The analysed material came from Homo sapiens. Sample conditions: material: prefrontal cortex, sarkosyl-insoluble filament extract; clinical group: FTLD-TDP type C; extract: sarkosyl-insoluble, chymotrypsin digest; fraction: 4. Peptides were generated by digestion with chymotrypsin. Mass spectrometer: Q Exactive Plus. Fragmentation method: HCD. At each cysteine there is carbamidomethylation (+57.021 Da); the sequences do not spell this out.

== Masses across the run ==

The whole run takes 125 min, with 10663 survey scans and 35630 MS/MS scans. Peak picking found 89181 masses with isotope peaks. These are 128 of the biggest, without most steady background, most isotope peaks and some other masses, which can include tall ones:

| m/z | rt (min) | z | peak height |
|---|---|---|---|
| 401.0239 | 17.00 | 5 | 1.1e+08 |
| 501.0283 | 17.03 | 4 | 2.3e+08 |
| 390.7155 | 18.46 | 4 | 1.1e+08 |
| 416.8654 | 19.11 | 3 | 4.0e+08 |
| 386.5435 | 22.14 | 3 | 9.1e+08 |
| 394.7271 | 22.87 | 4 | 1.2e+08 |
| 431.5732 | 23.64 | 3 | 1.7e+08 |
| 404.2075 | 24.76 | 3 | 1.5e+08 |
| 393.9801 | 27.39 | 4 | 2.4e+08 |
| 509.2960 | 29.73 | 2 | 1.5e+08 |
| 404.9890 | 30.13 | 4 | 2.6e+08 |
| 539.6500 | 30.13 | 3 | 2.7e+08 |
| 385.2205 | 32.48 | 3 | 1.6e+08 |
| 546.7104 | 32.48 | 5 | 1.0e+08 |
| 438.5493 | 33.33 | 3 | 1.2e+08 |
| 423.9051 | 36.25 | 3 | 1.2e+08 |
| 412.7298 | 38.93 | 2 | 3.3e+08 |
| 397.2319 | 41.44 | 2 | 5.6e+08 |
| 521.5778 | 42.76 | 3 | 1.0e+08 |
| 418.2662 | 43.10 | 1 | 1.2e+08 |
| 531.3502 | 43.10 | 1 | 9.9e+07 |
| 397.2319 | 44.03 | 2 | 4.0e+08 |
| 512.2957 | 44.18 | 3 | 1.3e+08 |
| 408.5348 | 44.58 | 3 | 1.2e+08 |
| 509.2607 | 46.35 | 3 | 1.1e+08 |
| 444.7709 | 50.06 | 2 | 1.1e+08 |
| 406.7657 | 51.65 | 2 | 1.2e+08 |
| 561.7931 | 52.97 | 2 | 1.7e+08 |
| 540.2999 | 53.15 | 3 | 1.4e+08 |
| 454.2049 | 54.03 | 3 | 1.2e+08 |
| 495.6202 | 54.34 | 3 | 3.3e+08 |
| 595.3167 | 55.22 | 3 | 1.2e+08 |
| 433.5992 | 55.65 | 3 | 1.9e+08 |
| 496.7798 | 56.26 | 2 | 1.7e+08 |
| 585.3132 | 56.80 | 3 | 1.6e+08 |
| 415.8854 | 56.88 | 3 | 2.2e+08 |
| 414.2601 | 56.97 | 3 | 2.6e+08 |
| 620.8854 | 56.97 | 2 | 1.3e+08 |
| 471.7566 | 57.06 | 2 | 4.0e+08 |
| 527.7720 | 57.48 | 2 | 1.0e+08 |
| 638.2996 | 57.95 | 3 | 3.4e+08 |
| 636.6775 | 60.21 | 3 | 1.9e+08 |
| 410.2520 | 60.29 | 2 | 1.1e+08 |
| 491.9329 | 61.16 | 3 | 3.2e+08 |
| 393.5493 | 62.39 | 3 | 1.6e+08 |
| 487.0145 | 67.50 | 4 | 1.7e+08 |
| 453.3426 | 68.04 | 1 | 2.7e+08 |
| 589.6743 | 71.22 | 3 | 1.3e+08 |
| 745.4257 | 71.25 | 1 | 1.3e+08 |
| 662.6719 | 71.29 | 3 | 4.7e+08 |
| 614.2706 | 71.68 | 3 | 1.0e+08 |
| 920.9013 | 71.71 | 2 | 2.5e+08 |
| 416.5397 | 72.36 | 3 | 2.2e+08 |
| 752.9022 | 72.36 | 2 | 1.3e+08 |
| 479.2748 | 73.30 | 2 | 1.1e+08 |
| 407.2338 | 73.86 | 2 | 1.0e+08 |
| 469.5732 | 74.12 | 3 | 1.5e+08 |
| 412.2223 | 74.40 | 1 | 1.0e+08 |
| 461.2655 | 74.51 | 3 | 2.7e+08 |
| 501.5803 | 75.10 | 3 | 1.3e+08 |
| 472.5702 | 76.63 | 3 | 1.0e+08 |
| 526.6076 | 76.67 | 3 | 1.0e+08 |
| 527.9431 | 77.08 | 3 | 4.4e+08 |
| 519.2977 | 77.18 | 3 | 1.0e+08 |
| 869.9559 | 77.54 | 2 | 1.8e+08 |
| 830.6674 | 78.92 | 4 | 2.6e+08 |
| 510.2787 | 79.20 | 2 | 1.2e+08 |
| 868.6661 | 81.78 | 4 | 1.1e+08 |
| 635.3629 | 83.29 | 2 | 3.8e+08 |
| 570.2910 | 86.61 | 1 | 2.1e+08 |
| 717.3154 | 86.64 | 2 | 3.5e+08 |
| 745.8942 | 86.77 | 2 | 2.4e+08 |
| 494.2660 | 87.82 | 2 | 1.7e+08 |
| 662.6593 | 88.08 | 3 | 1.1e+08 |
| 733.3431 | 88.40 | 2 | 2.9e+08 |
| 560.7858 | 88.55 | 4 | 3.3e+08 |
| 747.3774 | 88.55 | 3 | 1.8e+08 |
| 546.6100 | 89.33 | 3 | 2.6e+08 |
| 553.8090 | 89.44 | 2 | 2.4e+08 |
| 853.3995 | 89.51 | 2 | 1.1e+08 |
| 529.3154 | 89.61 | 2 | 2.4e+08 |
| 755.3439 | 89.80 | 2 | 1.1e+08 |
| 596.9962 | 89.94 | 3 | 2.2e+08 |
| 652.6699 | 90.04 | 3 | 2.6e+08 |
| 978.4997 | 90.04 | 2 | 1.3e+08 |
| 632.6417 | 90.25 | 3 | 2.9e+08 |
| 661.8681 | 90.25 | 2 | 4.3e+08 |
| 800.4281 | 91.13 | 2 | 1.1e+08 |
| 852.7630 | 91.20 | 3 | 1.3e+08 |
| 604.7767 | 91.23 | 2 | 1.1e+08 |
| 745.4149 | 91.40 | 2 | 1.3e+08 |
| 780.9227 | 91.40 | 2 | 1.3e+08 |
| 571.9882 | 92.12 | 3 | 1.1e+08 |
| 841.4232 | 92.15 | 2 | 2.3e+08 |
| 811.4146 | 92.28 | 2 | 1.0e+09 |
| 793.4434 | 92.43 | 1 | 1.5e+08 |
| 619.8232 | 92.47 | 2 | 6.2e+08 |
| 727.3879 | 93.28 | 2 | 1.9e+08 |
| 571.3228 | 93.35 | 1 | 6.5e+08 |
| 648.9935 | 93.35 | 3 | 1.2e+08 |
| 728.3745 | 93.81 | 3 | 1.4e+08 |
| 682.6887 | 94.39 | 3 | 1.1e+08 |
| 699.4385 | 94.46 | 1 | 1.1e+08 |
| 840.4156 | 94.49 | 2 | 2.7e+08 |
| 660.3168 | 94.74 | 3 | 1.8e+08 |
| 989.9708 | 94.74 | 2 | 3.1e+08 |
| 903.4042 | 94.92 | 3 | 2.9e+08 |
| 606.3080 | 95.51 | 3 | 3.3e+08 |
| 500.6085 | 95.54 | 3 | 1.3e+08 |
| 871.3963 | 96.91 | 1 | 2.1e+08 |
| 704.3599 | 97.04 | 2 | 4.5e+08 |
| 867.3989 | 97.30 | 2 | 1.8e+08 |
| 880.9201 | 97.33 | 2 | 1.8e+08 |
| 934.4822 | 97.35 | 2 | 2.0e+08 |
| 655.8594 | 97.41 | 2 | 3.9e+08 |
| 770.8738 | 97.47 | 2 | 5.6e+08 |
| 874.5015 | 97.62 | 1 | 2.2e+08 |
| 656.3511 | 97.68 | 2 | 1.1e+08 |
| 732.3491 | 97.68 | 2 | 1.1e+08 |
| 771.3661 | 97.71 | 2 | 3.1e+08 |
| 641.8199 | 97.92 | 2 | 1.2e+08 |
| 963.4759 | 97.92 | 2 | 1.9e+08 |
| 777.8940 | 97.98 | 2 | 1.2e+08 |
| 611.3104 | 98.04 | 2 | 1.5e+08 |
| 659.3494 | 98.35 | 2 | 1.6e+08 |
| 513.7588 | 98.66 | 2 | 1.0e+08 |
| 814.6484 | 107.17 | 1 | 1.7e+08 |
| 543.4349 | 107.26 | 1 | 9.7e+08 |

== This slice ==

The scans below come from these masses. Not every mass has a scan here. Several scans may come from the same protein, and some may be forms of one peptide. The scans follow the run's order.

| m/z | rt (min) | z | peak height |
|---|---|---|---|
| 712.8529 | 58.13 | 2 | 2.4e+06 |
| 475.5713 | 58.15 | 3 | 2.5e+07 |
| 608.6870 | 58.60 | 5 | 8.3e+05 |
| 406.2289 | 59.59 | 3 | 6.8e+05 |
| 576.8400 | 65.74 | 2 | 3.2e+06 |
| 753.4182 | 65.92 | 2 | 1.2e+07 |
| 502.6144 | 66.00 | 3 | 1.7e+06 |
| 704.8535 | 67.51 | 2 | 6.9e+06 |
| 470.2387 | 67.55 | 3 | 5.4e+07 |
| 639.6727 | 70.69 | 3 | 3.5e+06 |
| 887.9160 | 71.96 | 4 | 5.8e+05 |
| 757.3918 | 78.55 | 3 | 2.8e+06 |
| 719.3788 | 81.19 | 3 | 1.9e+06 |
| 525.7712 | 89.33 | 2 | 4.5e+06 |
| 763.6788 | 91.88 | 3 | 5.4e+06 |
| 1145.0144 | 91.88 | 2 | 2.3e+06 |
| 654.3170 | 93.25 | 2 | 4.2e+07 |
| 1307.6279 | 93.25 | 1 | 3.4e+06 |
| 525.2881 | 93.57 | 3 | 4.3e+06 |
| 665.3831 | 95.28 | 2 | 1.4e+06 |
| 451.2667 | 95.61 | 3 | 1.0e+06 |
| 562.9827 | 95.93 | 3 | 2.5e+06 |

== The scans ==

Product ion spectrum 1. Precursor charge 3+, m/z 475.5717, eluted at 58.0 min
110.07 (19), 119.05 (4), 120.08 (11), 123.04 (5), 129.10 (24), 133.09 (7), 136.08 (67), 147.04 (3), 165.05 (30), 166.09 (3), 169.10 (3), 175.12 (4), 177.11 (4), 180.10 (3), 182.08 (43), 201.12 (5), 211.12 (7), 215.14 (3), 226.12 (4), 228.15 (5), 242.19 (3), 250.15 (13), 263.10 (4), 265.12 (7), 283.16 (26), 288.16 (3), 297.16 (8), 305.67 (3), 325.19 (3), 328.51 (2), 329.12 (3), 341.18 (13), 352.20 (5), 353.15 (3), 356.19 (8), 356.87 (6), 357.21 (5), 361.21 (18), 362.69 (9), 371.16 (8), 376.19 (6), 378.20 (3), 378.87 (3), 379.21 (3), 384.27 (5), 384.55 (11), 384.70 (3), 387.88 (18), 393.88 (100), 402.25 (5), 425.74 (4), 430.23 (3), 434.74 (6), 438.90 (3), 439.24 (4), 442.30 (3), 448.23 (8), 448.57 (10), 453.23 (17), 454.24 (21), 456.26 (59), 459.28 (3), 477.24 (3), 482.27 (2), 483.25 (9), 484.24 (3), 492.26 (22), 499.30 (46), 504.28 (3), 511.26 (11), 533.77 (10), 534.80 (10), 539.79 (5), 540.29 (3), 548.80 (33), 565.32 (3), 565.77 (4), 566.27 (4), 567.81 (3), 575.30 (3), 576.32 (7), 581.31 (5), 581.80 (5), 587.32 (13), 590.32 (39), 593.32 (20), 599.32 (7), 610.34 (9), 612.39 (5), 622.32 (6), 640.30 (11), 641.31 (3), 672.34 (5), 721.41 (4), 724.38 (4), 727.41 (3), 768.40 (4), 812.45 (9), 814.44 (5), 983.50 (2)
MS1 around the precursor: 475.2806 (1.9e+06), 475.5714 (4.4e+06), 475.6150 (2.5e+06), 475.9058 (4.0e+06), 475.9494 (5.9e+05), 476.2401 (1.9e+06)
Proposed sequence: ARLDHKFDLM(ox)Y, 99%
Protein: Tubulin alpha-1B chain (TUBA1B, P68363) (or a close relative)
Assigned peaks: [(110.07, "immonium H"), (120.08, "immonium F"), (136.08, "immonium Y"), (182.08, "y(1)"), (211.12, "b(2)-NH3"), (228.15, "b(2)"), (265.12, "y(2)-CH4SO"), (288.16, "b(5)-H2O++"), (297.16, "b(5)++"), (329.12, "y(2)"), (352.20, "b(6)-H2O++"), (361.21, "b(6)++"), (376.19, "int. FDL"), (378.20, "y(3)-CH4SO"), (425.74, "b(7)-H2O++"), (434.74, "b(7)++"), (454.24, "precursor-CH4SO+++"), (456.26, "b(4)"), (483.25, "b(8)-H2O++"), (492.26, "b(8)++"), (504.28, "int. KFDL"), (539.79, "b(9)-H2O++"), (540.29, "b(9)-NH3++"), (548.80, "b(9)++"), (565.32, "a(5)"), (575.30, "b(5)-H2O"), (593.32, "b(5)"), (622.32, "b(10)++"), (640.30, "y(5)-CH4SO"), (721.41, "b(6)"), (768.40, "y(6)-CH4SO"), (983.50, "b(8)")]

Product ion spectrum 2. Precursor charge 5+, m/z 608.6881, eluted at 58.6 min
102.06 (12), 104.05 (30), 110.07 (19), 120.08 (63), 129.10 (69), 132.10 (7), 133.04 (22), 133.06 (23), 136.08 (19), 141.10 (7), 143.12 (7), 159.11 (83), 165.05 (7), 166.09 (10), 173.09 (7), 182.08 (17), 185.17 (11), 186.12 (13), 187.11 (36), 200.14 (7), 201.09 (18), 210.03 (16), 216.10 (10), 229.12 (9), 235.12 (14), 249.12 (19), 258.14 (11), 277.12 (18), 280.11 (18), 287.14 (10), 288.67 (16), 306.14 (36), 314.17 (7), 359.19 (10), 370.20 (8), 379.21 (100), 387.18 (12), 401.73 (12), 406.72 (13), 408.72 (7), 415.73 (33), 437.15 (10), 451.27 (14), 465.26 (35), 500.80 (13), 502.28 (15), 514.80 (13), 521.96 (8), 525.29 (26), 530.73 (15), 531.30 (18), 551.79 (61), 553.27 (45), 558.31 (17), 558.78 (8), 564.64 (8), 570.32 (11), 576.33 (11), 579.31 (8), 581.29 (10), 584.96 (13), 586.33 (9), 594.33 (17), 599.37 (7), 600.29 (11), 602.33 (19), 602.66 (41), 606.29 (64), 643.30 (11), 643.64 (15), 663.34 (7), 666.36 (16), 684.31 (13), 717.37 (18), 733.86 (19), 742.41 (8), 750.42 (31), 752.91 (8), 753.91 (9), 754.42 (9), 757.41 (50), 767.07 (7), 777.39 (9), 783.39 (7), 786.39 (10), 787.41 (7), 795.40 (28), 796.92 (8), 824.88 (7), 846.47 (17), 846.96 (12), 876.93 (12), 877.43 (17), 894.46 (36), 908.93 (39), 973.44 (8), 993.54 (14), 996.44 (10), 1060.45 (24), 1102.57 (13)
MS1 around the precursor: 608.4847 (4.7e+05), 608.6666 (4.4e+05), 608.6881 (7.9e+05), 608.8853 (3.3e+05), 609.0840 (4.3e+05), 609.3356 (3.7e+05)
Proposed sequence: SVAEITNACFEPANQM(ox)VKCDPRHGKY selected as M+1, 90%
Protein: Tubulin alpha-1B chain (TUBA1B, P68363) (or a close relative)
Assigned peaks: [(102.06, "immonium E"), (104.05, "immonium M"), (110.07, "immonium H"), (120.08, "immonium F"), (133.04, "immonium C(cam)"), (136.08, "immonium Y"), (159.11, "a(2)"), (182.08, "y(1)"), (187.11, "b(2)"), (258.14, "b(3)"), (287.14, "int. TNA"), (314.17, "int. AEI"), (359.19, "a(4)"), (379.21, "y(6)++"), (387.18, "b(4)"), (437.15, "int. CFE"), (606.29, "y(15)+++"), (757.41, "y(6)"), (786.39, "b(8)"), (824.88, "y(13)++"), (876.93, "y(15)-CH4SO++"), (877.43, "y(15)-CH4SO++ M+1"), (908.93, "y(15)++")]

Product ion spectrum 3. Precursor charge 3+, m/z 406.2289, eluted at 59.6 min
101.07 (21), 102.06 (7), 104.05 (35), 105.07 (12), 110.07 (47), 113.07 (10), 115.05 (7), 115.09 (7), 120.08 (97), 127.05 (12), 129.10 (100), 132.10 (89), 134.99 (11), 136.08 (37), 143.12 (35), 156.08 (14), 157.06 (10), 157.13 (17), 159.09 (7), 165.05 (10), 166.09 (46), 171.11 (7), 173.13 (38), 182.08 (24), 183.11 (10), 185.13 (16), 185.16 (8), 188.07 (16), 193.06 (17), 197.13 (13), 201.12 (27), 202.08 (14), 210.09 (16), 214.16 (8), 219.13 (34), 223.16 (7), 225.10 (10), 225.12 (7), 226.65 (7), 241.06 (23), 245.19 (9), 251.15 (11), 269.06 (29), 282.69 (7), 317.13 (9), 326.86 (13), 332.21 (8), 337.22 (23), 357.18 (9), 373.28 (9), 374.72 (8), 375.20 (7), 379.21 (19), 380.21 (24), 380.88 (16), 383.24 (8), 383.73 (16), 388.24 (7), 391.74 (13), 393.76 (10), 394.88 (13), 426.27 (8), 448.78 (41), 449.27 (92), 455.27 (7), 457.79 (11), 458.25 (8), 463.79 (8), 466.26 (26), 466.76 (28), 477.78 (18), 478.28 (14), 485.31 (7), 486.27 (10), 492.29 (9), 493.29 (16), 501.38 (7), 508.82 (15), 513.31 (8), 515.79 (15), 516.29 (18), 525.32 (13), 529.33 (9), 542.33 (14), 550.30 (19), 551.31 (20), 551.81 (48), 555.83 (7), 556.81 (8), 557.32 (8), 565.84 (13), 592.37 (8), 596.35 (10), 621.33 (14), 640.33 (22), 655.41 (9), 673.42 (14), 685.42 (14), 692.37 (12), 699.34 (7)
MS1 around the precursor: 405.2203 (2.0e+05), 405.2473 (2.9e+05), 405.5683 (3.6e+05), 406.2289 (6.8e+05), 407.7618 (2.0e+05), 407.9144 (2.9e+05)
Proposed sequence: NGMQLGDKKLL, 99%
Protein: Splicing factor U2AF 65 kDa subunit (U2AF2, P26368)
Assigned peaks: [(101.07, "immonium Q"), (104.05, "immonium M"), (132.10, "y(1)"), (245.19, "y(2)"), (317.13, "int. GMQ"), (337.22, "y(6)++"), (373.28, "y(3)"), (393.76, "y(7)++"), (448.78, "y(8)-H2O++"), (449.27, "y(8)-NH3++"), (457.79, "y(8)++"), (485.31, "int. DKKL"), (501.38, "y(4)"), (551.81, "y(10)++"), (655.41, "y(6)-H2O"), (673.42, "y(6)")]

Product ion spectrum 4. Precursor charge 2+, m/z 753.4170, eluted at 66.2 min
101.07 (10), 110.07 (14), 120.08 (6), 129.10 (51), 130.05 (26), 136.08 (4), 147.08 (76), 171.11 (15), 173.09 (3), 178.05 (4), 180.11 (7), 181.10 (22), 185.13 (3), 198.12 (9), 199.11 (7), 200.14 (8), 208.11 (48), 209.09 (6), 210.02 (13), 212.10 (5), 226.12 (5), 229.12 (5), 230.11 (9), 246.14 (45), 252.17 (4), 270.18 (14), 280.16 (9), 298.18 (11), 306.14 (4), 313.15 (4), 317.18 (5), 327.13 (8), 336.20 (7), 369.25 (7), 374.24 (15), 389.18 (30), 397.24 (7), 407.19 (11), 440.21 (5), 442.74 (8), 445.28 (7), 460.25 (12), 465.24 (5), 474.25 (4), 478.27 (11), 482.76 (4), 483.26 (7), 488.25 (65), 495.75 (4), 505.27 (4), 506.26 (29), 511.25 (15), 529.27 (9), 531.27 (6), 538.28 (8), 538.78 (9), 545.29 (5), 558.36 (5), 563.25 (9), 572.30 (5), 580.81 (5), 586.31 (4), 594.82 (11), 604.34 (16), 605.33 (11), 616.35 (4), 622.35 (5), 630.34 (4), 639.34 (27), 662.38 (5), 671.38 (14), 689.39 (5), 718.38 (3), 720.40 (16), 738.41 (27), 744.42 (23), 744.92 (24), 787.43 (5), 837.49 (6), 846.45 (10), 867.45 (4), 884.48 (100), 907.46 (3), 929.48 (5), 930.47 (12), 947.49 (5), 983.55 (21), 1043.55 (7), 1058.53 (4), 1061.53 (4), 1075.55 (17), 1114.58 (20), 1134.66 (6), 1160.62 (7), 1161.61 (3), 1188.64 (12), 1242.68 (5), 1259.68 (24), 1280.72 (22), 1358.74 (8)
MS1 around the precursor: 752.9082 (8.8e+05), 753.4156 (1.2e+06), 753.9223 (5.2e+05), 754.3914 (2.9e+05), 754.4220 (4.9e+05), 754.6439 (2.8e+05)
Proposed sequence: QPPTVVPGGDLAKVQ, 99%
Protein: Tubulin alpha-1B chain (TUBA1B, P68363) (or a close relative)
Assigned peaks: [(101.07, "a(1)"), (130.05, "y(1)-NH3"), (147.08, "y(1)"), (171.11, "int. PT-CO"), (181.10, "int. PT-H2O"), (185.13, "int. LA"), (198.12, "a(2)"), (199.11, "int. PT"), (200.14, "int. AK"), (208.11, "b(2)-H2O"), (209.09, "b(2)-NH3"), (212.10, "int. PGG"), (226.12, "b(2)"), (229.12, "y(2)-NH3"), (246.14, "y(2)"), (280.16, "int. PTV-H2O"), (298.18, "int. PTV"), (306.14, "b(3)-NH3"), (327.13, "int. PGGD"), (374.24, "y(3)"), (397.24, "int. PTVV"), (407.19, "b(4)-NH3"), (440.21, "int. PGGDL"), (442.74, "y(9)++"), (445.28, "y(4)"), (505.27, "b(5)-H2O"), (506.26, "b(5)-NH3"), (511.25, "int. PGGDLA"), (558.36, "y(5)"), (604.34, "b(6)-H2O"), (605.33, "b(6)-NH3"), (622.35, "b(6)"), (671.38, "b(14)-H2O++"), (689.39, "y(14)++"), (744.42, "precursor-H2O++"), (744.92, "precursor-H2O++ M+1"), (787.43, "y(8)"), (867.45, "y(9)-NH3"), (884.48, "y(9)"), (930.47, "b(10)-H2O"), (983.55, "y(10)"), (1043.55, "b(11)-H2O"), (1114.58, "b(12)-H2O"), (1242.68, "b(13)-H2O"), (1280.72, "y(13)")]

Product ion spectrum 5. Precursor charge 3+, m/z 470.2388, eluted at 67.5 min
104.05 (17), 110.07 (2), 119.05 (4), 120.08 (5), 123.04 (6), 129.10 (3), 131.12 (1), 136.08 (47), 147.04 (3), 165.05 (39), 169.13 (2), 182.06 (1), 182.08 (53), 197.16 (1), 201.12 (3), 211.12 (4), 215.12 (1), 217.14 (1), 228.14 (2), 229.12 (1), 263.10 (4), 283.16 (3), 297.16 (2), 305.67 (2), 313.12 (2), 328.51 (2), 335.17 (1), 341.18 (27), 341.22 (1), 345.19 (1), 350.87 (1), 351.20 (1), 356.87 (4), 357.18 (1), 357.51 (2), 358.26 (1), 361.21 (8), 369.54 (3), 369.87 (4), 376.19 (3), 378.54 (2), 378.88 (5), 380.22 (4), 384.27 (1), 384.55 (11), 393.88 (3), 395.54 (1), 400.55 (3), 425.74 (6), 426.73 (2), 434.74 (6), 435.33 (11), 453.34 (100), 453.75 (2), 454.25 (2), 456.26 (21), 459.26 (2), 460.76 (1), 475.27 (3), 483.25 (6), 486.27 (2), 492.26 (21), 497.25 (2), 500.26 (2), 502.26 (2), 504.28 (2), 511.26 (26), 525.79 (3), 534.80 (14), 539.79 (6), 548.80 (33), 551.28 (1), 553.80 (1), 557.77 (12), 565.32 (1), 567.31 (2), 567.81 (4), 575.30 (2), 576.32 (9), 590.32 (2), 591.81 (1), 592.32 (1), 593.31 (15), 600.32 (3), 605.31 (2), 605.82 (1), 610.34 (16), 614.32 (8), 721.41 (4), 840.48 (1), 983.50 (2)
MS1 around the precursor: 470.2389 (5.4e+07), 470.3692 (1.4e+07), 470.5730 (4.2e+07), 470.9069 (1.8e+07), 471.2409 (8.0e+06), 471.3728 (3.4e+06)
Relative to scan 1, the neutral mass is about 16.00 Da lighter. Shared peaks include that scan's b(5)++, b(6), b(6)++, b(7)++, b(8), b(8)++, b(9)++ and y(1). Moved by the same mass, divided by the ion's charge: scan 1's b(10)++ to 614.32, y(2) to 313.12.
Proposed sequence: ARLDHKFDLMY, 99%
Protein: Tubulin alpha-1B chain (TUBA1B, P68363) (or a close relative)
Assigned peaks: [(104.05, "immonium M"), (110.07, "immonium H"), (120.08, "immonium F"), (136.08, "immonium Y"), (182.08, "y(1)"), (201.12, "int. LD-CO"), (211.12, "b(2)-NH3"), (228.14, "b(2)"), (229.12, "int. LD"), (263.10, "int. FD"), (297.16, "b(5)++"), (313.12, "y(2)"), (361.21, "b(6)++"), (376.19, "int. FDL"), (425.74, "b(7)-H2O++"), (434.74, "b(7)++"), (456.26, "b(4)"), (483.25, "b(8)-H2O++"), (492.26, "b(8)++"), (504.28, "int. KFDL"), (539.79, "b(9)-H2O++"), (548.80, "b(9)++"), (565.32, "a(5)"), (575.30, "b(5)-H2O"), (593.31, "b(5)"), (605.31, "b(10)-H2O++"), (614.32, "b(10)++"), (721.41, "b(6)"), (983.50, "b(8)")]

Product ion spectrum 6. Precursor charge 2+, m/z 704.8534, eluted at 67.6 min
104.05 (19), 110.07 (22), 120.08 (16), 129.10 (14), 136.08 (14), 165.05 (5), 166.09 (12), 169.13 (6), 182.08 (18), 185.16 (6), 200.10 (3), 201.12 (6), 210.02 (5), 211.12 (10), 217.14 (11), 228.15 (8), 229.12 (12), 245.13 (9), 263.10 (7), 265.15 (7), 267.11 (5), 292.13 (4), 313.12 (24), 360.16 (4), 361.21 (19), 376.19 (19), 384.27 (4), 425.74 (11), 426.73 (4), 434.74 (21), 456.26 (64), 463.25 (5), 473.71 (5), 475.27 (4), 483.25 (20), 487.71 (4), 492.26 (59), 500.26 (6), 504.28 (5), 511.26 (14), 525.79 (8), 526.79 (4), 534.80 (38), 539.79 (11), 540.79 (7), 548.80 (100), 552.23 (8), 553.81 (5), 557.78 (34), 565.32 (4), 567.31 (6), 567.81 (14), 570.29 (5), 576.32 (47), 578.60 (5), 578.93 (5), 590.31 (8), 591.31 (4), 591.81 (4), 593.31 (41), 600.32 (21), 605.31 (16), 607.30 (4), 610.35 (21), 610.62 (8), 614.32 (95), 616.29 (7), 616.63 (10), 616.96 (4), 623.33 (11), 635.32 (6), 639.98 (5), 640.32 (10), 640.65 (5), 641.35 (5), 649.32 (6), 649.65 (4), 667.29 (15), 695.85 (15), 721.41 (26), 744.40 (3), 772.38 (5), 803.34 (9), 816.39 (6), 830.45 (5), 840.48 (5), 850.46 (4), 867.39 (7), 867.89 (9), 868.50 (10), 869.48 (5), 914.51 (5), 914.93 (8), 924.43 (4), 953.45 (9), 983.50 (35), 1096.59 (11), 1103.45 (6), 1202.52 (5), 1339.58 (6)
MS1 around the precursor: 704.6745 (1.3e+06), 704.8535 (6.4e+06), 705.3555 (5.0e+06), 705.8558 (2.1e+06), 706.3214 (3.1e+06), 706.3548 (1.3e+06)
The same neutral mass as scan 5, at another charge and at about the same time. The peaks in common include scan 5's b(6)++, b(7)++, b(8), b(8)++, b(9)++, b(10)++, y(1) and y(2).
Proposed sequence: ARLDHKFDLMY, 99%
Protein: Tubulin alpha-1B chain (TUBA1B, P68363) (or a close relative)
Assigned peaks: [(104.05, "immonium M"), (110.07, "immonium H"), (120.08, "immonium F"), (136.08, "immonium Y"), (182.08, "y(1)"), (201.12, "int. LD-CO"), (211.12, "b(2)-NH3"), (217.14, "int. LM-CO"), (228.15, "b(2)"), (229.12, "int. LD"), (245.13, "int. LM"), (263.10, "int. FD"), (313.12, "y(2)"), (360.16, "int. DLM"), (361.21, "b(6)++"), (376.19, "int. FDL"), (425.74, "b(7)-H2O++"), (434.74, "b(7)++"), (456.26, "b(4)"), (483.25, "b(8)-H2O++"), (492.26, "b(8)++"), (504.28, "int. KFDL"), (539.79, "b(9)-H2O++"), (548.80, "b(9)++"), (565.32, "a(5)"), (593.31, "b(5)"), (605.31, "b(10)-H2O++"), (614.32, "b(10)++"), (695.85, "precursor-H2O++"), (721.41, "b(6)"), (816.39, "y(6)"), (850.46, "b(7)-H2O"), (953.45, "y(7)"), (983.50, "b(8)"), (1096.59, "b(9)")]

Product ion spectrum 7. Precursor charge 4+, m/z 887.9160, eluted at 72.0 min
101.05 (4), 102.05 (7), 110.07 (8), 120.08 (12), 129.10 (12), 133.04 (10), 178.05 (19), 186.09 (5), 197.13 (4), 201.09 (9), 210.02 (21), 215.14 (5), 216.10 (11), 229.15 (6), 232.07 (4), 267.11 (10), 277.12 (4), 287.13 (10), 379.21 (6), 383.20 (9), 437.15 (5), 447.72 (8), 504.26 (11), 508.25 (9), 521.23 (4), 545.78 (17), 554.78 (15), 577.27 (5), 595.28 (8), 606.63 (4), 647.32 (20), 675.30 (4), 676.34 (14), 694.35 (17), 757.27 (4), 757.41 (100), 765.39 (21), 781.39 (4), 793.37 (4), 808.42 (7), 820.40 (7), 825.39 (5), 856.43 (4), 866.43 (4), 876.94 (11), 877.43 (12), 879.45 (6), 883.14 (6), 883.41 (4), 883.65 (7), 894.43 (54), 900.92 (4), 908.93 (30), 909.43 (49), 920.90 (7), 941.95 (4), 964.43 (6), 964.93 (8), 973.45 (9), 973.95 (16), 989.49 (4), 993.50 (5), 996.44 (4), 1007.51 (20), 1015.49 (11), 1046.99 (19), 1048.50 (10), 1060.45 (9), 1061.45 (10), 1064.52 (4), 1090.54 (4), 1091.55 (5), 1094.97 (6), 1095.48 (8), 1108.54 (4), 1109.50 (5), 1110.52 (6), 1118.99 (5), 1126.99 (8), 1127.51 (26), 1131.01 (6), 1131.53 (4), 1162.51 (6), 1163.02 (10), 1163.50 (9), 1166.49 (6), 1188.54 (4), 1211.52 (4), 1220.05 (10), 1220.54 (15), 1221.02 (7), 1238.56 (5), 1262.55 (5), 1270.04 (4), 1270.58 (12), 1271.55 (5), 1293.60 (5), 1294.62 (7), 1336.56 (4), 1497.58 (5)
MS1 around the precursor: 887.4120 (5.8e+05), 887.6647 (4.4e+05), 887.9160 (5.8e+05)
Proposed sequence: HEQLSVAEITNACFEPANQM(ox)VKCDPRHGKY selected as M+3, 95%
Protein: Tubulin alpha-1B chain (TUBA1B, P68363) (or a close relative)
Assigned peaks: [(102.05, "immonium E"), (110.07, "immonium H"), (120.08, "immonium F"), (133.04, "immonium C(cam)"), (186.09, "int. NA"), (197.13, "int. IT-H2O"), (201.09, "int. AE"), (215.14, "int. IT"), (216.10, "int. TN"), (232.07, "int. AC"), (267.11, "b(2)"), (277.12, "int. FE"), (287.13, "int. TNA"), (379.21, "y(6)++"), (383.20, "b(7)++"), (437.15, "int. CFE"), (447.72, "b(8)++"), (504.26, "y(4)"), (508.25, "b(4)"), (545.78, "b(10)-H2O++"), (554.78, "b(10)++"), (577.27, "b(5)-H2O"), (595.28, "b(5)"), (647.32, "b(12)++"), (676.34, "b(6)-H2O"), (694.35, "b(6)"), (757.41, "y(6)"), (765.39, "b(7)"), (866.43, "a(8)"), (894.43, "b(8)"), (908.93, "y(15)++"), (909.43, "y(15)++ M+1"), (964.43, "y(16)-H2O++"), (964.93, "y(16)-NH3++"), (973.45, "y(16)++"), (973.95, "y(16)++ M+1"), (989.49, "b(9)-H2O"), (1007.51, "b(9)"), (1046.99, "y(17)++"), (1090.54, "b(10)-H2O"), (1091.55, "b(10)-NH3"), (1126.99, "y(18)++"), (1162.51, "y(19)++"), (1163.02, "y(19)++ M+1")]

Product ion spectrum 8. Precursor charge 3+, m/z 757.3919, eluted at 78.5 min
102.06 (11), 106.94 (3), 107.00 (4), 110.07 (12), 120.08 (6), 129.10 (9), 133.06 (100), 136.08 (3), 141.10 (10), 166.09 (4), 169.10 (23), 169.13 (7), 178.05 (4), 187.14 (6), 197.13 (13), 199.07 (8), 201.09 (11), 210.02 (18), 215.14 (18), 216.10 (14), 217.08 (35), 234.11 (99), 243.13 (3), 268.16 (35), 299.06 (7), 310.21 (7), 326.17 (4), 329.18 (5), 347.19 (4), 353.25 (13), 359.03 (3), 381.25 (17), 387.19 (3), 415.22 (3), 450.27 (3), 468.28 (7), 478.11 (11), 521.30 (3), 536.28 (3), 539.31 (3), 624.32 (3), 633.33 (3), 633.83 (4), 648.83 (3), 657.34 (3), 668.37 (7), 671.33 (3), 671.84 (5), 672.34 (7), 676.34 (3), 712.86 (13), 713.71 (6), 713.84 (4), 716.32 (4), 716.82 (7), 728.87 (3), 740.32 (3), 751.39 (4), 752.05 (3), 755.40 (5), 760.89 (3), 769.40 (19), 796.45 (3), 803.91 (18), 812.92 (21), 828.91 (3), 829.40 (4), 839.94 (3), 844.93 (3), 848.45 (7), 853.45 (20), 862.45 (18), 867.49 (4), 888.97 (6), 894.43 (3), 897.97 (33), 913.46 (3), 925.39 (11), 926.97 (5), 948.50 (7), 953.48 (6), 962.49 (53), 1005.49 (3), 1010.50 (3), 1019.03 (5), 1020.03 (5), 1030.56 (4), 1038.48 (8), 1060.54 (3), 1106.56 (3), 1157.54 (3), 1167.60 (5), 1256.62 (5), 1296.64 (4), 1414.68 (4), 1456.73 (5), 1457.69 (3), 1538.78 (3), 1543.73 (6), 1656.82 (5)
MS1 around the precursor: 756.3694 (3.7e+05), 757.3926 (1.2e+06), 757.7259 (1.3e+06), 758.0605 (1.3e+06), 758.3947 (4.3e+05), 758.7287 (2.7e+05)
Proposed sequence: APVISAEKAYHEQLSVAEITN, 99%
Protein: Tubulin alpha-1B chain (TUBA1B, P68363) (or a close relative)
Assigned peaks: [(102.06, "immonium E"), (110.07, "immonium H"), (133.06, "y(1)"), (136.08, "immonium Y"), (141.10, "a(2)"), (169.10, "b(2)"), (169.13, "int. PV-CO"), (187.14, "int. IT-CO"), (197.13, "int. PV"), (201.09, "int. AE"), (215.14, "int. IT"), (216.10, "y(2)-H2O"), (217.08, "y(2)-NH3"), (234.11, "y(2)"), (243.13, "int. EI"), (268.16, "b(3)"), (310.21, "int. PVI"), (329.18, "y(3)-H2O"), (347.19, "y(3)"), (353.25, "a(4)"), (381.25, "b(4)"), (387.19, "int. SVAE"), (415.22, "int. AEIT"), (450.27, "b(5)-H2O"), (468.28, "b(5)"), (521.30, "b(6)-H2O"), (539.31, "b(6)"), (648.83, "b(12)++"), (668.37, "b(7)"), (712.86, "b(13)++"), (751.39, "precursor-H2O+++"), (760.89, "b(14)-NH3++"), (769.40, "b(14)++"), (803.91, "b(15)-H2O++"), (812.92, "b(15)++"), (853.45, "b(16)-H2O++"), (862.45, "b(16)++"), (867.49, "b(9)"), (888.97, "b(17)-H2O++"), (897.97, "b(17)++"), (953.48, "b(18)-H2O++"), (962.49, "b(18)++"), (1019.03, "b(19)++"), (1030.56, "b(10)"), (1167.60, "b(11)"), (1457.69, "y(13)-NH3")]

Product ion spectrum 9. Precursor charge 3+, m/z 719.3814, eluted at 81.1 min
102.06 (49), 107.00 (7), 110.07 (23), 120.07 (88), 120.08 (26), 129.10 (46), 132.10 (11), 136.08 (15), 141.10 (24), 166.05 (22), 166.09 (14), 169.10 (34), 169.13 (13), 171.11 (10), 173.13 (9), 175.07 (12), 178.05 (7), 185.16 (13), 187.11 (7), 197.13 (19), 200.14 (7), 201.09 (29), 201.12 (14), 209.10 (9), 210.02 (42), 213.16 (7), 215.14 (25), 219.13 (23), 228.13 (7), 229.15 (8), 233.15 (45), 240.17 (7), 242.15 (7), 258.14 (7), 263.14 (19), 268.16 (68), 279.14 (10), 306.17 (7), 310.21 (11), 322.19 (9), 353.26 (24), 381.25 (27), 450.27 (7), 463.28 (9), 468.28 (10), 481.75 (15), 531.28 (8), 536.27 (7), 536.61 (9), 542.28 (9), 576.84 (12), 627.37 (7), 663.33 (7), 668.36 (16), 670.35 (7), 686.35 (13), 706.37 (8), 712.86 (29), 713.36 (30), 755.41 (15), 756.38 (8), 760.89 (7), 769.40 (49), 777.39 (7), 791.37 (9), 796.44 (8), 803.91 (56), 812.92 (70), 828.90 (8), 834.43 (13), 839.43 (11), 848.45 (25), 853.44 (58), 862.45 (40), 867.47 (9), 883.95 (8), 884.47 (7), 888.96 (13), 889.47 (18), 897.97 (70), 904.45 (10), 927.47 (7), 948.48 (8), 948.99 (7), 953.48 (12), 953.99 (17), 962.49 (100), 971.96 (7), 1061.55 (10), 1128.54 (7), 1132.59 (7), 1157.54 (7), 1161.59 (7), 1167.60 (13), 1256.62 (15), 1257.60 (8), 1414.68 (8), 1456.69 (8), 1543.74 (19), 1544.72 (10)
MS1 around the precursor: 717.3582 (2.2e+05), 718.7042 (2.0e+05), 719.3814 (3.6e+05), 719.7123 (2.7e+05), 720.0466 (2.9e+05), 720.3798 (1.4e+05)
Compared with scan 8, this peptide measures about 114.03 Da lighter. Recurring here: that scan's b(7), b(11), b(13)++, b(14)++, b(15)++, b(16)++, b(17)++ and b(18)++.
Proposed sequence: APVISAEKAYHEQLSVAEIT, 99%
Protein: Tubulin alpha-1B chain (TUBA1B, P68363) (or a close relative)
Assigned peaks: [(102.06, "y(1)-H2O"), (110.07, "immonium H"), (120.07, "y(1)"), (136.08, "immonium Y"), (141.10, "a(2)"), (169.10, "b(2)"), (169.13, "int. PV-CO"), (171.11, "int. VA"), (173.13, "int. IS-CO"), (185.16, "int. VI-CO"), (187.11, "int. SV"), (197.13, "int. PV"), (200.14, "int. KA"), (201.09, "int. AE"), (201.12, "int. IS"), (213.16, "int. VI"), (215.14, "y(2)-H2O"), (233.15, "y(2)"), (240.17, "a(3)"), (242.15, "int. QL"), (258.14, "int. EK"), (268.16, "b(3)"), (310.21, "int. PVI"), (353.26, "a(4)"), (381.25, "b(4)"), (450.27, "b(5)-H2O"), (468.28, "b(5)"), (668.36, "b(7)"), (712.86, "b(13)++"), (713.36, "b(13)++ M+1"), (760.89, "b(14)-NH3++"), (769.40, "b(14)++"), (803.91, "b(15)-H2O++"), (812.92, "b(15)++"), (853.44, "b(16)-H2O++"), (862.45, "b(16)++"), (888.96, "b(17)-H2O++"), (889.47, "b(17)-H2O++ M+1"), (897.97, "b(17)++"), (953.48, "b(18)-H2O++"), (953.99, "b(18)-NH3++"), (962.49, "b(18)++"), (1167.60, "b(11)")]

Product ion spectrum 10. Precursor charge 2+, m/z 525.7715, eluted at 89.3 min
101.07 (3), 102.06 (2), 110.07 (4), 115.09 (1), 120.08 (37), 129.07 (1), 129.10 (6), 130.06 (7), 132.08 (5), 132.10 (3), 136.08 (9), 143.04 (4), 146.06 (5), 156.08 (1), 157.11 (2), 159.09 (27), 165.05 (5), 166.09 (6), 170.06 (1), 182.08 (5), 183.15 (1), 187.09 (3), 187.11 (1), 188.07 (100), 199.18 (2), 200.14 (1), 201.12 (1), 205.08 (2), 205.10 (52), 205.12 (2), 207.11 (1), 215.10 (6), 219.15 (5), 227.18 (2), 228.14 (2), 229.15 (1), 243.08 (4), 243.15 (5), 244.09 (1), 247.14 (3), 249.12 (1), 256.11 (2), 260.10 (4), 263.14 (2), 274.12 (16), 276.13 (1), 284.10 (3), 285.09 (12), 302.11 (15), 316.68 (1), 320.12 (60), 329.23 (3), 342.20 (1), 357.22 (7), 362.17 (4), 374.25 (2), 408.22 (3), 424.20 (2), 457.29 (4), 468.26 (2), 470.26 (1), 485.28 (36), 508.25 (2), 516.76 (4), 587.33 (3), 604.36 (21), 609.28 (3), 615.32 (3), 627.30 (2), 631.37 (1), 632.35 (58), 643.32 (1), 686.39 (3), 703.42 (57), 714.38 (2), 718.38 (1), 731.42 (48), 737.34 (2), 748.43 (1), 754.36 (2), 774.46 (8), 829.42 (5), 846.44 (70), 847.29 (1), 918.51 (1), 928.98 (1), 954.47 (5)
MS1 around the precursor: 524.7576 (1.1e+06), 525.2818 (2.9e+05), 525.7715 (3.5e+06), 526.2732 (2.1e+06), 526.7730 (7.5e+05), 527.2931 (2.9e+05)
Proposed sequence: RSIQFVDW, 99%
Protein: Tubulin alpha-1B chain (TUBA1B, P68363) (or a close relative)
Assigned peaks: [(101.07, "immonium Q"), (120.08, "immonium F"), (159.09, "immonium W"), (187.09, "y(1)-H2O"), (187.11, "int. VD-CO"), (201.12, "int. SI"), (205.10, "y(1)"), (215.10, "int. VD"), (219.15, "int. FV-CO"), (243.15, "b(4)++"), (247.14, "int. FV"), (276.13, "int. QF"), (302.11, "y(2)-H2O"), (316.68, "b(5)++"), (320.12, "y(2)"), (329.23, "a(3)"), (357.22, "b(3)"), (362.17, "int. FVD"), (457.29, "a(4)"), (468.26, "b(4)-NH3"), (485.28, "b(4)"), (516.76, "precursor-H2O++"), (604.36, "a(5)"), (615.32, "b(5)-NH3"), (632.35, "b(5)"), (703.42, "a(6)"), (731.42, "b(6)"), (829.42, "b(7)-NH3"), (846.44, "b(7)")]

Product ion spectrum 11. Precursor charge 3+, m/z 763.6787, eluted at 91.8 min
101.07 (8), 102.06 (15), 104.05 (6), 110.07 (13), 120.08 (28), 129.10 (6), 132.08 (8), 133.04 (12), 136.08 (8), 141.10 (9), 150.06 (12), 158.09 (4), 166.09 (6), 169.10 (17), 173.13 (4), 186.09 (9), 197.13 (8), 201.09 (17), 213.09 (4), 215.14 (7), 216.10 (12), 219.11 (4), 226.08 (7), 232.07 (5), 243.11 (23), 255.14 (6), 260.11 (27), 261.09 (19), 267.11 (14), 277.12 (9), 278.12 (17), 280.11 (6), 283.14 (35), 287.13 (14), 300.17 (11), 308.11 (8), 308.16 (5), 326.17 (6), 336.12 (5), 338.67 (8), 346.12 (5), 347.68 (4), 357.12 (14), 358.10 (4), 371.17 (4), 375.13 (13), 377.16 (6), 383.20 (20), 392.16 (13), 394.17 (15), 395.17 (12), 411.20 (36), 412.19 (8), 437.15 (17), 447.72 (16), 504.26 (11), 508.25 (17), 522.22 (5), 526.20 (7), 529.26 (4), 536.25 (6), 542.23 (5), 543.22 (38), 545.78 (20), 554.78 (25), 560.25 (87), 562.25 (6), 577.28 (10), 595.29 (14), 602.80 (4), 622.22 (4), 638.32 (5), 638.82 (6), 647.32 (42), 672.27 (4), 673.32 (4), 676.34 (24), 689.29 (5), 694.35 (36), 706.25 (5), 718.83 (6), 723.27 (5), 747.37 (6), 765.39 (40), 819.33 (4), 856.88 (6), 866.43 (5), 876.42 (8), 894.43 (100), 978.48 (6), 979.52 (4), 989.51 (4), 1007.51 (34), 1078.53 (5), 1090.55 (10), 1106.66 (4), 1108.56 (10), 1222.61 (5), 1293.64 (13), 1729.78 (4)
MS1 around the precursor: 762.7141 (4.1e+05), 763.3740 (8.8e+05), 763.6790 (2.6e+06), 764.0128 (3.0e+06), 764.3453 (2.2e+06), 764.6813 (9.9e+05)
Proposed sequence: HEQLSVAEITNACFEPANQM, 99%
Protein: Tubulin alpha-1B chain (TUBA1B, P68363) (or a close relative)
Assigned peaks: [(101.07, "immonium Q"), (102.06, "immonium E"), (104.05, "immonium M"), (110.07, "immonium H"), (120.08, "immonium F"), (133.04, "immonium C(cam)"), (141.10, "int. PA-CO"), (150.06, "y(1)"), (158.09, "int. NA-CO"), (169.10, "int. PA"), (186.09, "int. NA"), (197.13, "int. IT-H2O"), (201.09, "int. AE"), (215.14, "int. IT"), (216.10, "int. TN"), (232.07, "int. AC"), (243.11, "int. NQ"), (260.11, "y(2)-H2O"), (261.09, "y(2)-NH3"), (267.11, "b(2)"), (277.12, "int. FE"), (278.12, "y(2)"), (280.11, "int. CF-CO"), (283.14, "int. PAN"), (287.13, "int. TNA"), (308.11, "int. CF"), (338.67, "b(6)-H2O++"), (346.12, "int. NAC"), (347.68, "b(6)++"), (375.13, "y(3)-NH3"), (377.16, "b(3)-H2O"), (383.20, "b(7)++"), (392.16, "y(3)"), (395.17, "b(3)"), (411.20, "int. PANQ"), (437.15, "int. CFE"), (447.72, "b(8)++"), (504.26, "b(9)++"), (508.25, "b(4)"), (543.22, "y(5)-NH3"), (545.78, "b(10)-H2O++"), (554.78, "b(10)++"), (560.25, "y(5)"), (577.28, "b(5)-H2O"), (595.29, "b(5)"), (602.80, "b(11)-H2O++"), (638.32, "b(12)-H2O++"), (638.82, "b(12)-H2O++ M+1"), (647.32, "b(12)++"), (672.27, "y(6)-NH3"), (676.34, "b(6)-H2O"), (689.29, "y(6)"), (694.35, "b(6)"), (718.83, "b(13)-NH3++"), (747.37, "b(7)-H2O"), (765.39, "b(7)"), (819.33, "y(7)-NH3"), (856.88, "b(15)-NH3++"), (866.43, "a(8)"), (876.42, "b(8)-H2O"), (894.43, "b(8)"), (979.52, "a(9)"), (989.51, "b(9)-H2O"), (1007.51, "b(9)"), (1090.55, "b(10)-H2O"), (1108.56, "b(10)"), (1222.61, "b(11)"), (1293.64, "b(12)"), (1729.78, "b(15)")]

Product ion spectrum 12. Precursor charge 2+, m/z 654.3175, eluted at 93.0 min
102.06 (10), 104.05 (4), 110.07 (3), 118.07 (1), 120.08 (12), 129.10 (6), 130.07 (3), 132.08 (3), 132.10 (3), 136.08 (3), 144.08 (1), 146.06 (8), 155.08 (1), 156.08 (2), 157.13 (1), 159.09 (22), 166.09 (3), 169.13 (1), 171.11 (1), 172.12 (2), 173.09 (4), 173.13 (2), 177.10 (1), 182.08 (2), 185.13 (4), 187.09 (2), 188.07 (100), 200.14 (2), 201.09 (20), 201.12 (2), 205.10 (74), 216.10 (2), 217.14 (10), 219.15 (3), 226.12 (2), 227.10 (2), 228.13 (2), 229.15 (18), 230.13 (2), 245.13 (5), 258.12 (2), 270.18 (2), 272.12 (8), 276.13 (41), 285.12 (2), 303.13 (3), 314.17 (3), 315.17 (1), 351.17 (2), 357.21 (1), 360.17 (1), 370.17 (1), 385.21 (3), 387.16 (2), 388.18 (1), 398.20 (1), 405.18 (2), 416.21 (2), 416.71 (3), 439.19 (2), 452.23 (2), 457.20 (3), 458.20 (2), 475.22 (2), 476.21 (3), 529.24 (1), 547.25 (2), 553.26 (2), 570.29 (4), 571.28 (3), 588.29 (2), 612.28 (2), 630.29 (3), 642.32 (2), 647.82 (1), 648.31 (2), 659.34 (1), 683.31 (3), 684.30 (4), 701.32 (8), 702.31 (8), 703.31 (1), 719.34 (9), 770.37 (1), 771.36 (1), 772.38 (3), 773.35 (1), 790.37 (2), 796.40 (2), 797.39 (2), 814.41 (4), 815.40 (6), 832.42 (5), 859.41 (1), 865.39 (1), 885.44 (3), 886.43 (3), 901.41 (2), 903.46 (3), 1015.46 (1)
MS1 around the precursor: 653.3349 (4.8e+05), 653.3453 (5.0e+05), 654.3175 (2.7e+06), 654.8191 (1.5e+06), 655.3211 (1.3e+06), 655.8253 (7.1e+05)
Proposed sequence: MLSNTTAIAEAW, 99%
Protein: Tubulin alpha-1B chain (TUBA1B, P68363) (or a close relative)
Assigned peaks: [(102.06, "immonium E"), (104.05, "immonium M"), (155.08, "int. TA-H2O"), (157.13, "int. AI-CO"), (159.09, "immonium W"), (173.09, "int. TA"), (173.13, "int. LS-CO"), (185.13, "int. AI"), (187.09, "y(1)-H2O"), (201.09, "int. AE"), (201.12, "int. LS"), (205.10, "y(1)"), (216.10, "int. NT"), (217.14, "a(2)"), (245.13, "b(2)"), (258.12, "y(2)-H2O"), (272.12, "int. AEA"), (276.13, "y(2)"), (285.12, "int. SNT-H2O"), (303.13, "int. SNT"), (314.17, "int. IAE"), (315.17, "int. LSN"), (357.21, "int. TAIA"), (385.21, "int. AIAE"), (387.16, "y(3)-H2O"), (405.18, "y(3)"), (416.21, "int. LSNT"), (458.20, "y(4)-H2O"), (476.21, "y(4)"), (529.24, "b(5)-H2O"), (547.25, "b(5)"), (630.29, "b(6)-H2O"), (642.32, "y(6)-H2O"), (701.32, "b(7)-H2O"), (702.31, "b(7)-NH3"), (719.34, "b(7)"), (814.41, "b(8)-H2O"), (815.40, "b(8)-NH3"), (832.42, "b(8)"), (885.44, "b(9)-H2O"), (886.43, "b(9)-NH3"), (903.46, "b(9)")]

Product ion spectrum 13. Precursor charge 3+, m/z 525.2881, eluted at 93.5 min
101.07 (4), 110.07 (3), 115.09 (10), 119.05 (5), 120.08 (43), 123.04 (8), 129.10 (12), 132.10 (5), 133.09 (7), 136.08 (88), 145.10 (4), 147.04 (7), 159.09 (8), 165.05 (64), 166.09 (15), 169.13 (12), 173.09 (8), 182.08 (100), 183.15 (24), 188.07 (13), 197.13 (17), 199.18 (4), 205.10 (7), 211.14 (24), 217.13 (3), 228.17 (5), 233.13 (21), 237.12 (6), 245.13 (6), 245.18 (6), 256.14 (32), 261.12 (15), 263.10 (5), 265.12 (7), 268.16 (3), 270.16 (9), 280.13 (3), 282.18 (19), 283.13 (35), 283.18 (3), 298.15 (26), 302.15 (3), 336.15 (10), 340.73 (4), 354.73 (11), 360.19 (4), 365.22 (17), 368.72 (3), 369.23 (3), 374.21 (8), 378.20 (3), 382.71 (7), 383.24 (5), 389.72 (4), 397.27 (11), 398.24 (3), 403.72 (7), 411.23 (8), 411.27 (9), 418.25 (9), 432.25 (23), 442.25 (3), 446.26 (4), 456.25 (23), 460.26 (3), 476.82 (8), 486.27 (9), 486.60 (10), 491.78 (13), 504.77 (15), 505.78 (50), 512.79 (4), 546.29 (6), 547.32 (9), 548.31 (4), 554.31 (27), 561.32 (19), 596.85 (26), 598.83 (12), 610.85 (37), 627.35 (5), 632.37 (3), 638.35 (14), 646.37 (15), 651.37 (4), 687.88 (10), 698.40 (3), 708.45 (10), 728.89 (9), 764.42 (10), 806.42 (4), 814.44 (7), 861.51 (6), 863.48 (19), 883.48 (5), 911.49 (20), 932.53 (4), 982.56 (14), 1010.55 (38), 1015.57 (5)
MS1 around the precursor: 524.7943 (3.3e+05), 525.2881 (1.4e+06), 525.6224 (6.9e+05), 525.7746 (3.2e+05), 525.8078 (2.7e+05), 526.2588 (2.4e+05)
Proposed sequence: VPYPRIHFPLATY, 99%
Protein: Tubulin alpha-1B chain (TUBA1B, P68363) (or a close relative)
Assigned peaks: [(110.07, "immonium H"), (120.08, "immonium F"), (136.08, "immonium Y"), (145.10, "int. AT-CO"), (169.13, "a(2)"), (173.09, "int. AT"), (182.08, "y(1)"), (183.15, "int. PL-CO"), (197.13, "b(2)"), (211.14, "int. PL"), (217.13, "int. FP-CO"), (233.13, "int. PY-CO"), (245.13, "int. FP"), (261.12, "int. PY"), (265.12, "y(2)-H2O"), (282.18, "int. PLA"), (283.13, "y(2)"), (336.15, "y(3)-H2O"), (360.19, "b(3)"), (432.25, "b(7)++"), (505.78, "b(8)++"), (546.29, "y(5)-H2O"), (554.31, "b(9)++"), (598.83, "y(10)-H2O++"), (610.85, "b(10)++"), (646.37, "b(11)++"), (651.37, "int. PRIHF"), (687.88, "b(12)-H2O++"), (728.89, "y(12)-H2O++"), (764.42, "int. PYPRIH"), (863.48, "b(7)"), (982.56, "a(8)"), (1010.55, "b(8)")]

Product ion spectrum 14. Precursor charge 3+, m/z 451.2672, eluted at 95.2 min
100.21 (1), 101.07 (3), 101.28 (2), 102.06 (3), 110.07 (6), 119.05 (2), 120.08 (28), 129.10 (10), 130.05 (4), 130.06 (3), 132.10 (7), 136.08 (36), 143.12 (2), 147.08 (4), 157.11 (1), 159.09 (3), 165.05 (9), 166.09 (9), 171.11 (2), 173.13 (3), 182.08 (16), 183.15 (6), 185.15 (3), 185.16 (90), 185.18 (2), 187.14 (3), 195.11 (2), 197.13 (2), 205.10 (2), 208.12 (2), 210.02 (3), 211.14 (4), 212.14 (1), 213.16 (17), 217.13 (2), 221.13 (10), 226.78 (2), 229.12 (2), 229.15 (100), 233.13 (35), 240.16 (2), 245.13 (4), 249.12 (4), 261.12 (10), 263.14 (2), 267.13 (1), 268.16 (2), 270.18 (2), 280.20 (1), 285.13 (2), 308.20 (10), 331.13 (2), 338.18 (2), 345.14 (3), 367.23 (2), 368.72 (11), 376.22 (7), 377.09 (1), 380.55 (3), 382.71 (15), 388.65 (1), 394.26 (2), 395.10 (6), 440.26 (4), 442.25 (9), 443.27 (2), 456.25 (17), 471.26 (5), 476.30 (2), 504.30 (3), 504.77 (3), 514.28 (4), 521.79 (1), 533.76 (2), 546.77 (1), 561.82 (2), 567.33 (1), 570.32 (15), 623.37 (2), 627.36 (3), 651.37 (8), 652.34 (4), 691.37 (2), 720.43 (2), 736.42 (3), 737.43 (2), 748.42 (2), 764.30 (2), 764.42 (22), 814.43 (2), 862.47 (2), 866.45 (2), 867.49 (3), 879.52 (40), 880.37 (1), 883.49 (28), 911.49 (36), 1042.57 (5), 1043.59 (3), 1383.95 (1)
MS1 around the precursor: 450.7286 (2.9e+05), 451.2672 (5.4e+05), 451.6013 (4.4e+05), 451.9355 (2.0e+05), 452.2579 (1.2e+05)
Proposed sequence: LVPYPRIHFPL, 99%
Protein: Tubulin alpha-1B chain (TUBA1B, P68363) (or a close relative)
Assigned peaks: [(110.07, "immonium H"), (120.08, "immonium F"), (132.10, "y(1)"), (136.08, "immonium Y"), (185.16, "a(2)"), (197.13, "int. VP"), (211.14, "y(2)-H2O"), (213.16, "b(2)"), (217.13, "int. FP-CO"), (229.15, "y(2)"), (233.13, "int. PY-CO"), (245.13, "int. FP"), (261.12, "int. PY"), (285.13, "int. HF"), (376.22, "y(3)"), (380.55, "y(9)+++"), (440.26, "y(7)++"), (504.30, "int. PRIH"), (514.28, "int. PYPR"), (521.79, "y(8)++"), (627.36, "int. PYPRI"), (651.37, "int. PRIHF"), (748.42, "int. PRIHFP"), (764.42, "int. PYPRIH"), (879.52, "y(7)"), (1042.57, "y(8)")]

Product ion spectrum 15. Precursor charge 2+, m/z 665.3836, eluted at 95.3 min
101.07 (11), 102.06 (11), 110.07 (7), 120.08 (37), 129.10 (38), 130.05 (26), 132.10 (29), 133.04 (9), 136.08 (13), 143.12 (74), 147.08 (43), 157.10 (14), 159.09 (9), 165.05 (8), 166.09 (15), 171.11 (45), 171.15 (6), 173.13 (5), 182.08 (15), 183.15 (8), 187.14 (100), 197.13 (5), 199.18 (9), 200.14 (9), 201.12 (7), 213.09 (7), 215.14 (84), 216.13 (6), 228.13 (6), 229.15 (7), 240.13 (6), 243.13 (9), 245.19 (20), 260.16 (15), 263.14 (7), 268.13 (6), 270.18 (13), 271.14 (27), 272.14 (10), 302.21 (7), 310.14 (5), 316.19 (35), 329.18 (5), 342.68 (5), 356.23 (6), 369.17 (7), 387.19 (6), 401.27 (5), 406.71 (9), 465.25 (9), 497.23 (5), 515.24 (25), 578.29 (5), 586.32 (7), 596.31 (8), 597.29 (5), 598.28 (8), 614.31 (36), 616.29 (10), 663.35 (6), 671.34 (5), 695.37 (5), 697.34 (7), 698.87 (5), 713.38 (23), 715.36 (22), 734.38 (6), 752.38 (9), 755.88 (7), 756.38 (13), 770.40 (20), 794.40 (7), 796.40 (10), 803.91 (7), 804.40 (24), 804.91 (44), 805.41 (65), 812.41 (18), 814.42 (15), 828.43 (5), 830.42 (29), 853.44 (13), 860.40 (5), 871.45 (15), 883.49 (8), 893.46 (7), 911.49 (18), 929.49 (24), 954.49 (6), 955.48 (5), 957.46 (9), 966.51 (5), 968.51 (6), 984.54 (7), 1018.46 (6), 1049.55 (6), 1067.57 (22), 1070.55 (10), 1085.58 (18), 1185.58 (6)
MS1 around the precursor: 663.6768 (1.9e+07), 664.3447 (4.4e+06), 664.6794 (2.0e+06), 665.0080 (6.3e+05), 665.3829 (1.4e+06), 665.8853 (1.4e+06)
Proposed sequence: TITPSTTQVVGIL, 99%
Protein: F-actin-capping protein subunit alpha-2 (CAPZA2, P47755)
Assigned peaks: [(101.07, "immonium Q"), (132.10, "y(1)"), (187.14, "a(2)"), (197.13, "b(2)-H2O"), (215.14, "b(2)"), (245.19, "y(2)"), (270.18, "int. VGI"), (302.21, "y(3)"), (316.19, "b(3)"), (329.18, "int. TQV"), (387.19, "int. TPST"), (401.27, "y(4)"), (515.24, "int. PSTTQ"), (614.31, "int. PSTTQV"), (812.41, "b(8)-H2O"), (830.42, "b(8)"), (911.49, "b(9)-H2O"), (929.49, "b(9)"), (1067.57, "b(11)-H2O"), (1085.58, "b(11)")]

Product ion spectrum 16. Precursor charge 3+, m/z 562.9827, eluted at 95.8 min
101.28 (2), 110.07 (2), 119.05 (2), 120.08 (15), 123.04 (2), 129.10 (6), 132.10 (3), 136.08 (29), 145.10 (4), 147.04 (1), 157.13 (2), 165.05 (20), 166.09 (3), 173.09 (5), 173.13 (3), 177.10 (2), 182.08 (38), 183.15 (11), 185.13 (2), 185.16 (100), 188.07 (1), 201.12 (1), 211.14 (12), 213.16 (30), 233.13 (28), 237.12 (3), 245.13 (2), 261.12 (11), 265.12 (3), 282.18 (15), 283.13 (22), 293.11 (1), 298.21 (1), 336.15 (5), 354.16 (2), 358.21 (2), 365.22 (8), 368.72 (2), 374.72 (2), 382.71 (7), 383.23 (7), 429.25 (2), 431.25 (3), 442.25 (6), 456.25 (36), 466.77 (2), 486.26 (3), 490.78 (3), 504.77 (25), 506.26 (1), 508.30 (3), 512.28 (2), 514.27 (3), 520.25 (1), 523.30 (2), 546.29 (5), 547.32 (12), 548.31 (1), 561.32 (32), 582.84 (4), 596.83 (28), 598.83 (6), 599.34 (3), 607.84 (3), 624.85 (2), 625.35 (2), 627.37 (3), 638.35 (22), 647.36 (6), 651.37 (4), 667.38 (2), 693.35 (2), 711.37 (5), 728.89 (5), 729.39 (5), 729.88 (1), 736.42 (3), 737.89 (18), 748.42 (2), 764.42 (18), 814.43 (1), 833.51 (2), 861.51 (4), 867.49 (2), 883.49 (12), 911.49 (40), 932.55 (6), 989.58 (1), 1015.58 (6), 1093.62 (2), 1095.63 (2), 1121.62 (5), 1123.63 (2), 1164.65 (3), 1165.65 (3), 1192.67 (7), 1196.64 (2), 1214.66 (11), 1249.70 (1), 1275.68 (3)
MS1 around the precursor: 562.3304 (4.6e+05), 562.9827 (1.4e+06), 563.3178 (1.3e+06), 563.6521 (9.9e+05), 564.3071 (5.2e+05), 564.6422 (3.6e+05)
Relative to scan 13, the neutral mass is about 113.08 Da heavier. The peaks in common include that scan's y(1) and y(2). Moved by the same mass: scan 13's b(8) to 1123.63 (b(9) here).
Proposed sequence: LVPYPRIHFPLATY, 99%
Protein: Tubulin alpha-1B chain (TUBA1B, P68363) (or a close relative)
Assigned peaks: [(110.07, "immonium H"), (120.08, "immonium F"), (136.08, "immonium Y"), (182.08, "y(1)"), (185.16, "a(2)"), (213.16, "b(2)"), (265.12, "y(2)-H2O"), (282.18, "int. PLA"), (283.13, "y(2)"), (336.15, "y(3)-H2O"), (354.16, "y(3)"), (358.21, "int. FPL"), (383.23, "int. PLAT"), (429.25, "int. FPLA"), (514.27, "int. PYPR"), (546.29, "y(5)-H2O"), (598.83, "y(10)-H2O++"), (607.84, "y(10)++"), (651.37, "int. PRIHF"), (711.37, "y(6)"), (728.89, "y(12)-H2O++"), (729.39, "y(12)-H2O++ M+1"), (737.89, "y(12)++"), (748.42, "int. PRIHFP"), (764.42, "int. PYPRIH"), (1123.63, "b(9)"), (1196.64, "y(10)-H2O"), (1214.66, "y(10)")]

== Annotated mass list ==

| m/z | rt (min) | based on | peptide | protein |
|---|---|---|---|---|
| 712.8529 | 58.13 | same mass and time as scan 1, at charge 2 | ARLDHKFDLM(ox)Y | TUBA1B (or a close relative) |
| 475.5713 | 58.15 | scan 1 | ARLDHKFDLM(ox)Y | TUBA1B (or a close relative) |
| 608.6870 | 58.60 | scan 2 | SVAEITNACFEPANQM(ox)VKCDPRHGKY selected as M+1 | TUBA1B (or a close relative) |
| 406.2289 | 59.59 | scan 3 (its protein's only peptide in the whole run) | NGMQLGDKKLL | U2AF2 (rests on one peptide) |
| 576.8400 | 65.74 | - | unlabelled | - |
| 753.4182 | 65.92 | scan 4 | QPPTVVPGGDLAKVQ | TUBA1B (or a close relative) |
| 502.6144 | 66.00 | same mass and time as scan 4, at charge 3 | QPPTVVPGGDLAKVQ | TUBA1B (or a close relative) |
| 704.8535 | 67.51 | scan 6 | ARLDHKFDLMY | TUBA1B (or a close relative) |
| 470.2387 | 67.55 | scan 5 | ARLDHKFDLMY | TUBA1B (or a close relative) |
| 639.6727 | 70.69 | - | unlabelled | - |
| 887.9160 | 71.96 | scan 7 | HEQLSVAEITNACFEPANQM(ox)VKCDPRHGKY selected as M+3 | TUBA1B (or a close relative) |
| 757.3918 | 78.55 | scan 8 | APVISAEKAYHEQLSVAEITN | TUBA1B (or a close relative) |
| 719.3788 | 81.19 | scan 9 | APVISAEKAYHEQLSVAEIT | TUBA1B (or a close relative) |
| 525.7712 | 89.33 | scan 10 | RSIQFVDW | TUBA1B (or a close relative) |
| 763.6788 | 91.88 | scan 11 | HEQLSVAEITNACFEPANQM | TUBA1B (or a close relative) |
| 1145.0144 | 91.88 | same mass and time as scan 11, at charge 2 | HEQLSVAEITNACFEPANQM | TUBA1B (or a close relative) |
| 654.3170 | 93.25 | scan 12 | MLSNTTAIAEAW | TUBA1B (or a close relative) |
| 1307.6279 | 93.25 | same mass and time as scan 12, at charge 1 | MLSNTTAIAEAW | TUBA1B (or a close relative) |
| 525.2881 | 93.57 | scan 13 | VPYPRIHFPLATY | TUBA1B (or a close relative) |
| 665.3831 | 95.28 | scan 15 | TITPSTTQVVGIL | CAPZA2 |
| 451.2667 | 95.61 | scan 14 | LVPYPRIHFPL | TUBA1B (or a close relative) |
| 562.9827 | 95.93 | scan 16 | LVPYPRIHFPLATY | TUBA1B (or a close relative) |

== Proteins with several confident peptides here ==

- Scans 1, 2, 4, 5, 6, 7, 8, 9, 10, 11, 12, 13, 14 and 16: 12 peptides of Tubulin alpha-1B chain (TUBA1B, P68363). These scans cover residues 259-312, 339-346, 358-372 and 377-399 of its 451 residues. Each could also come from a close relative.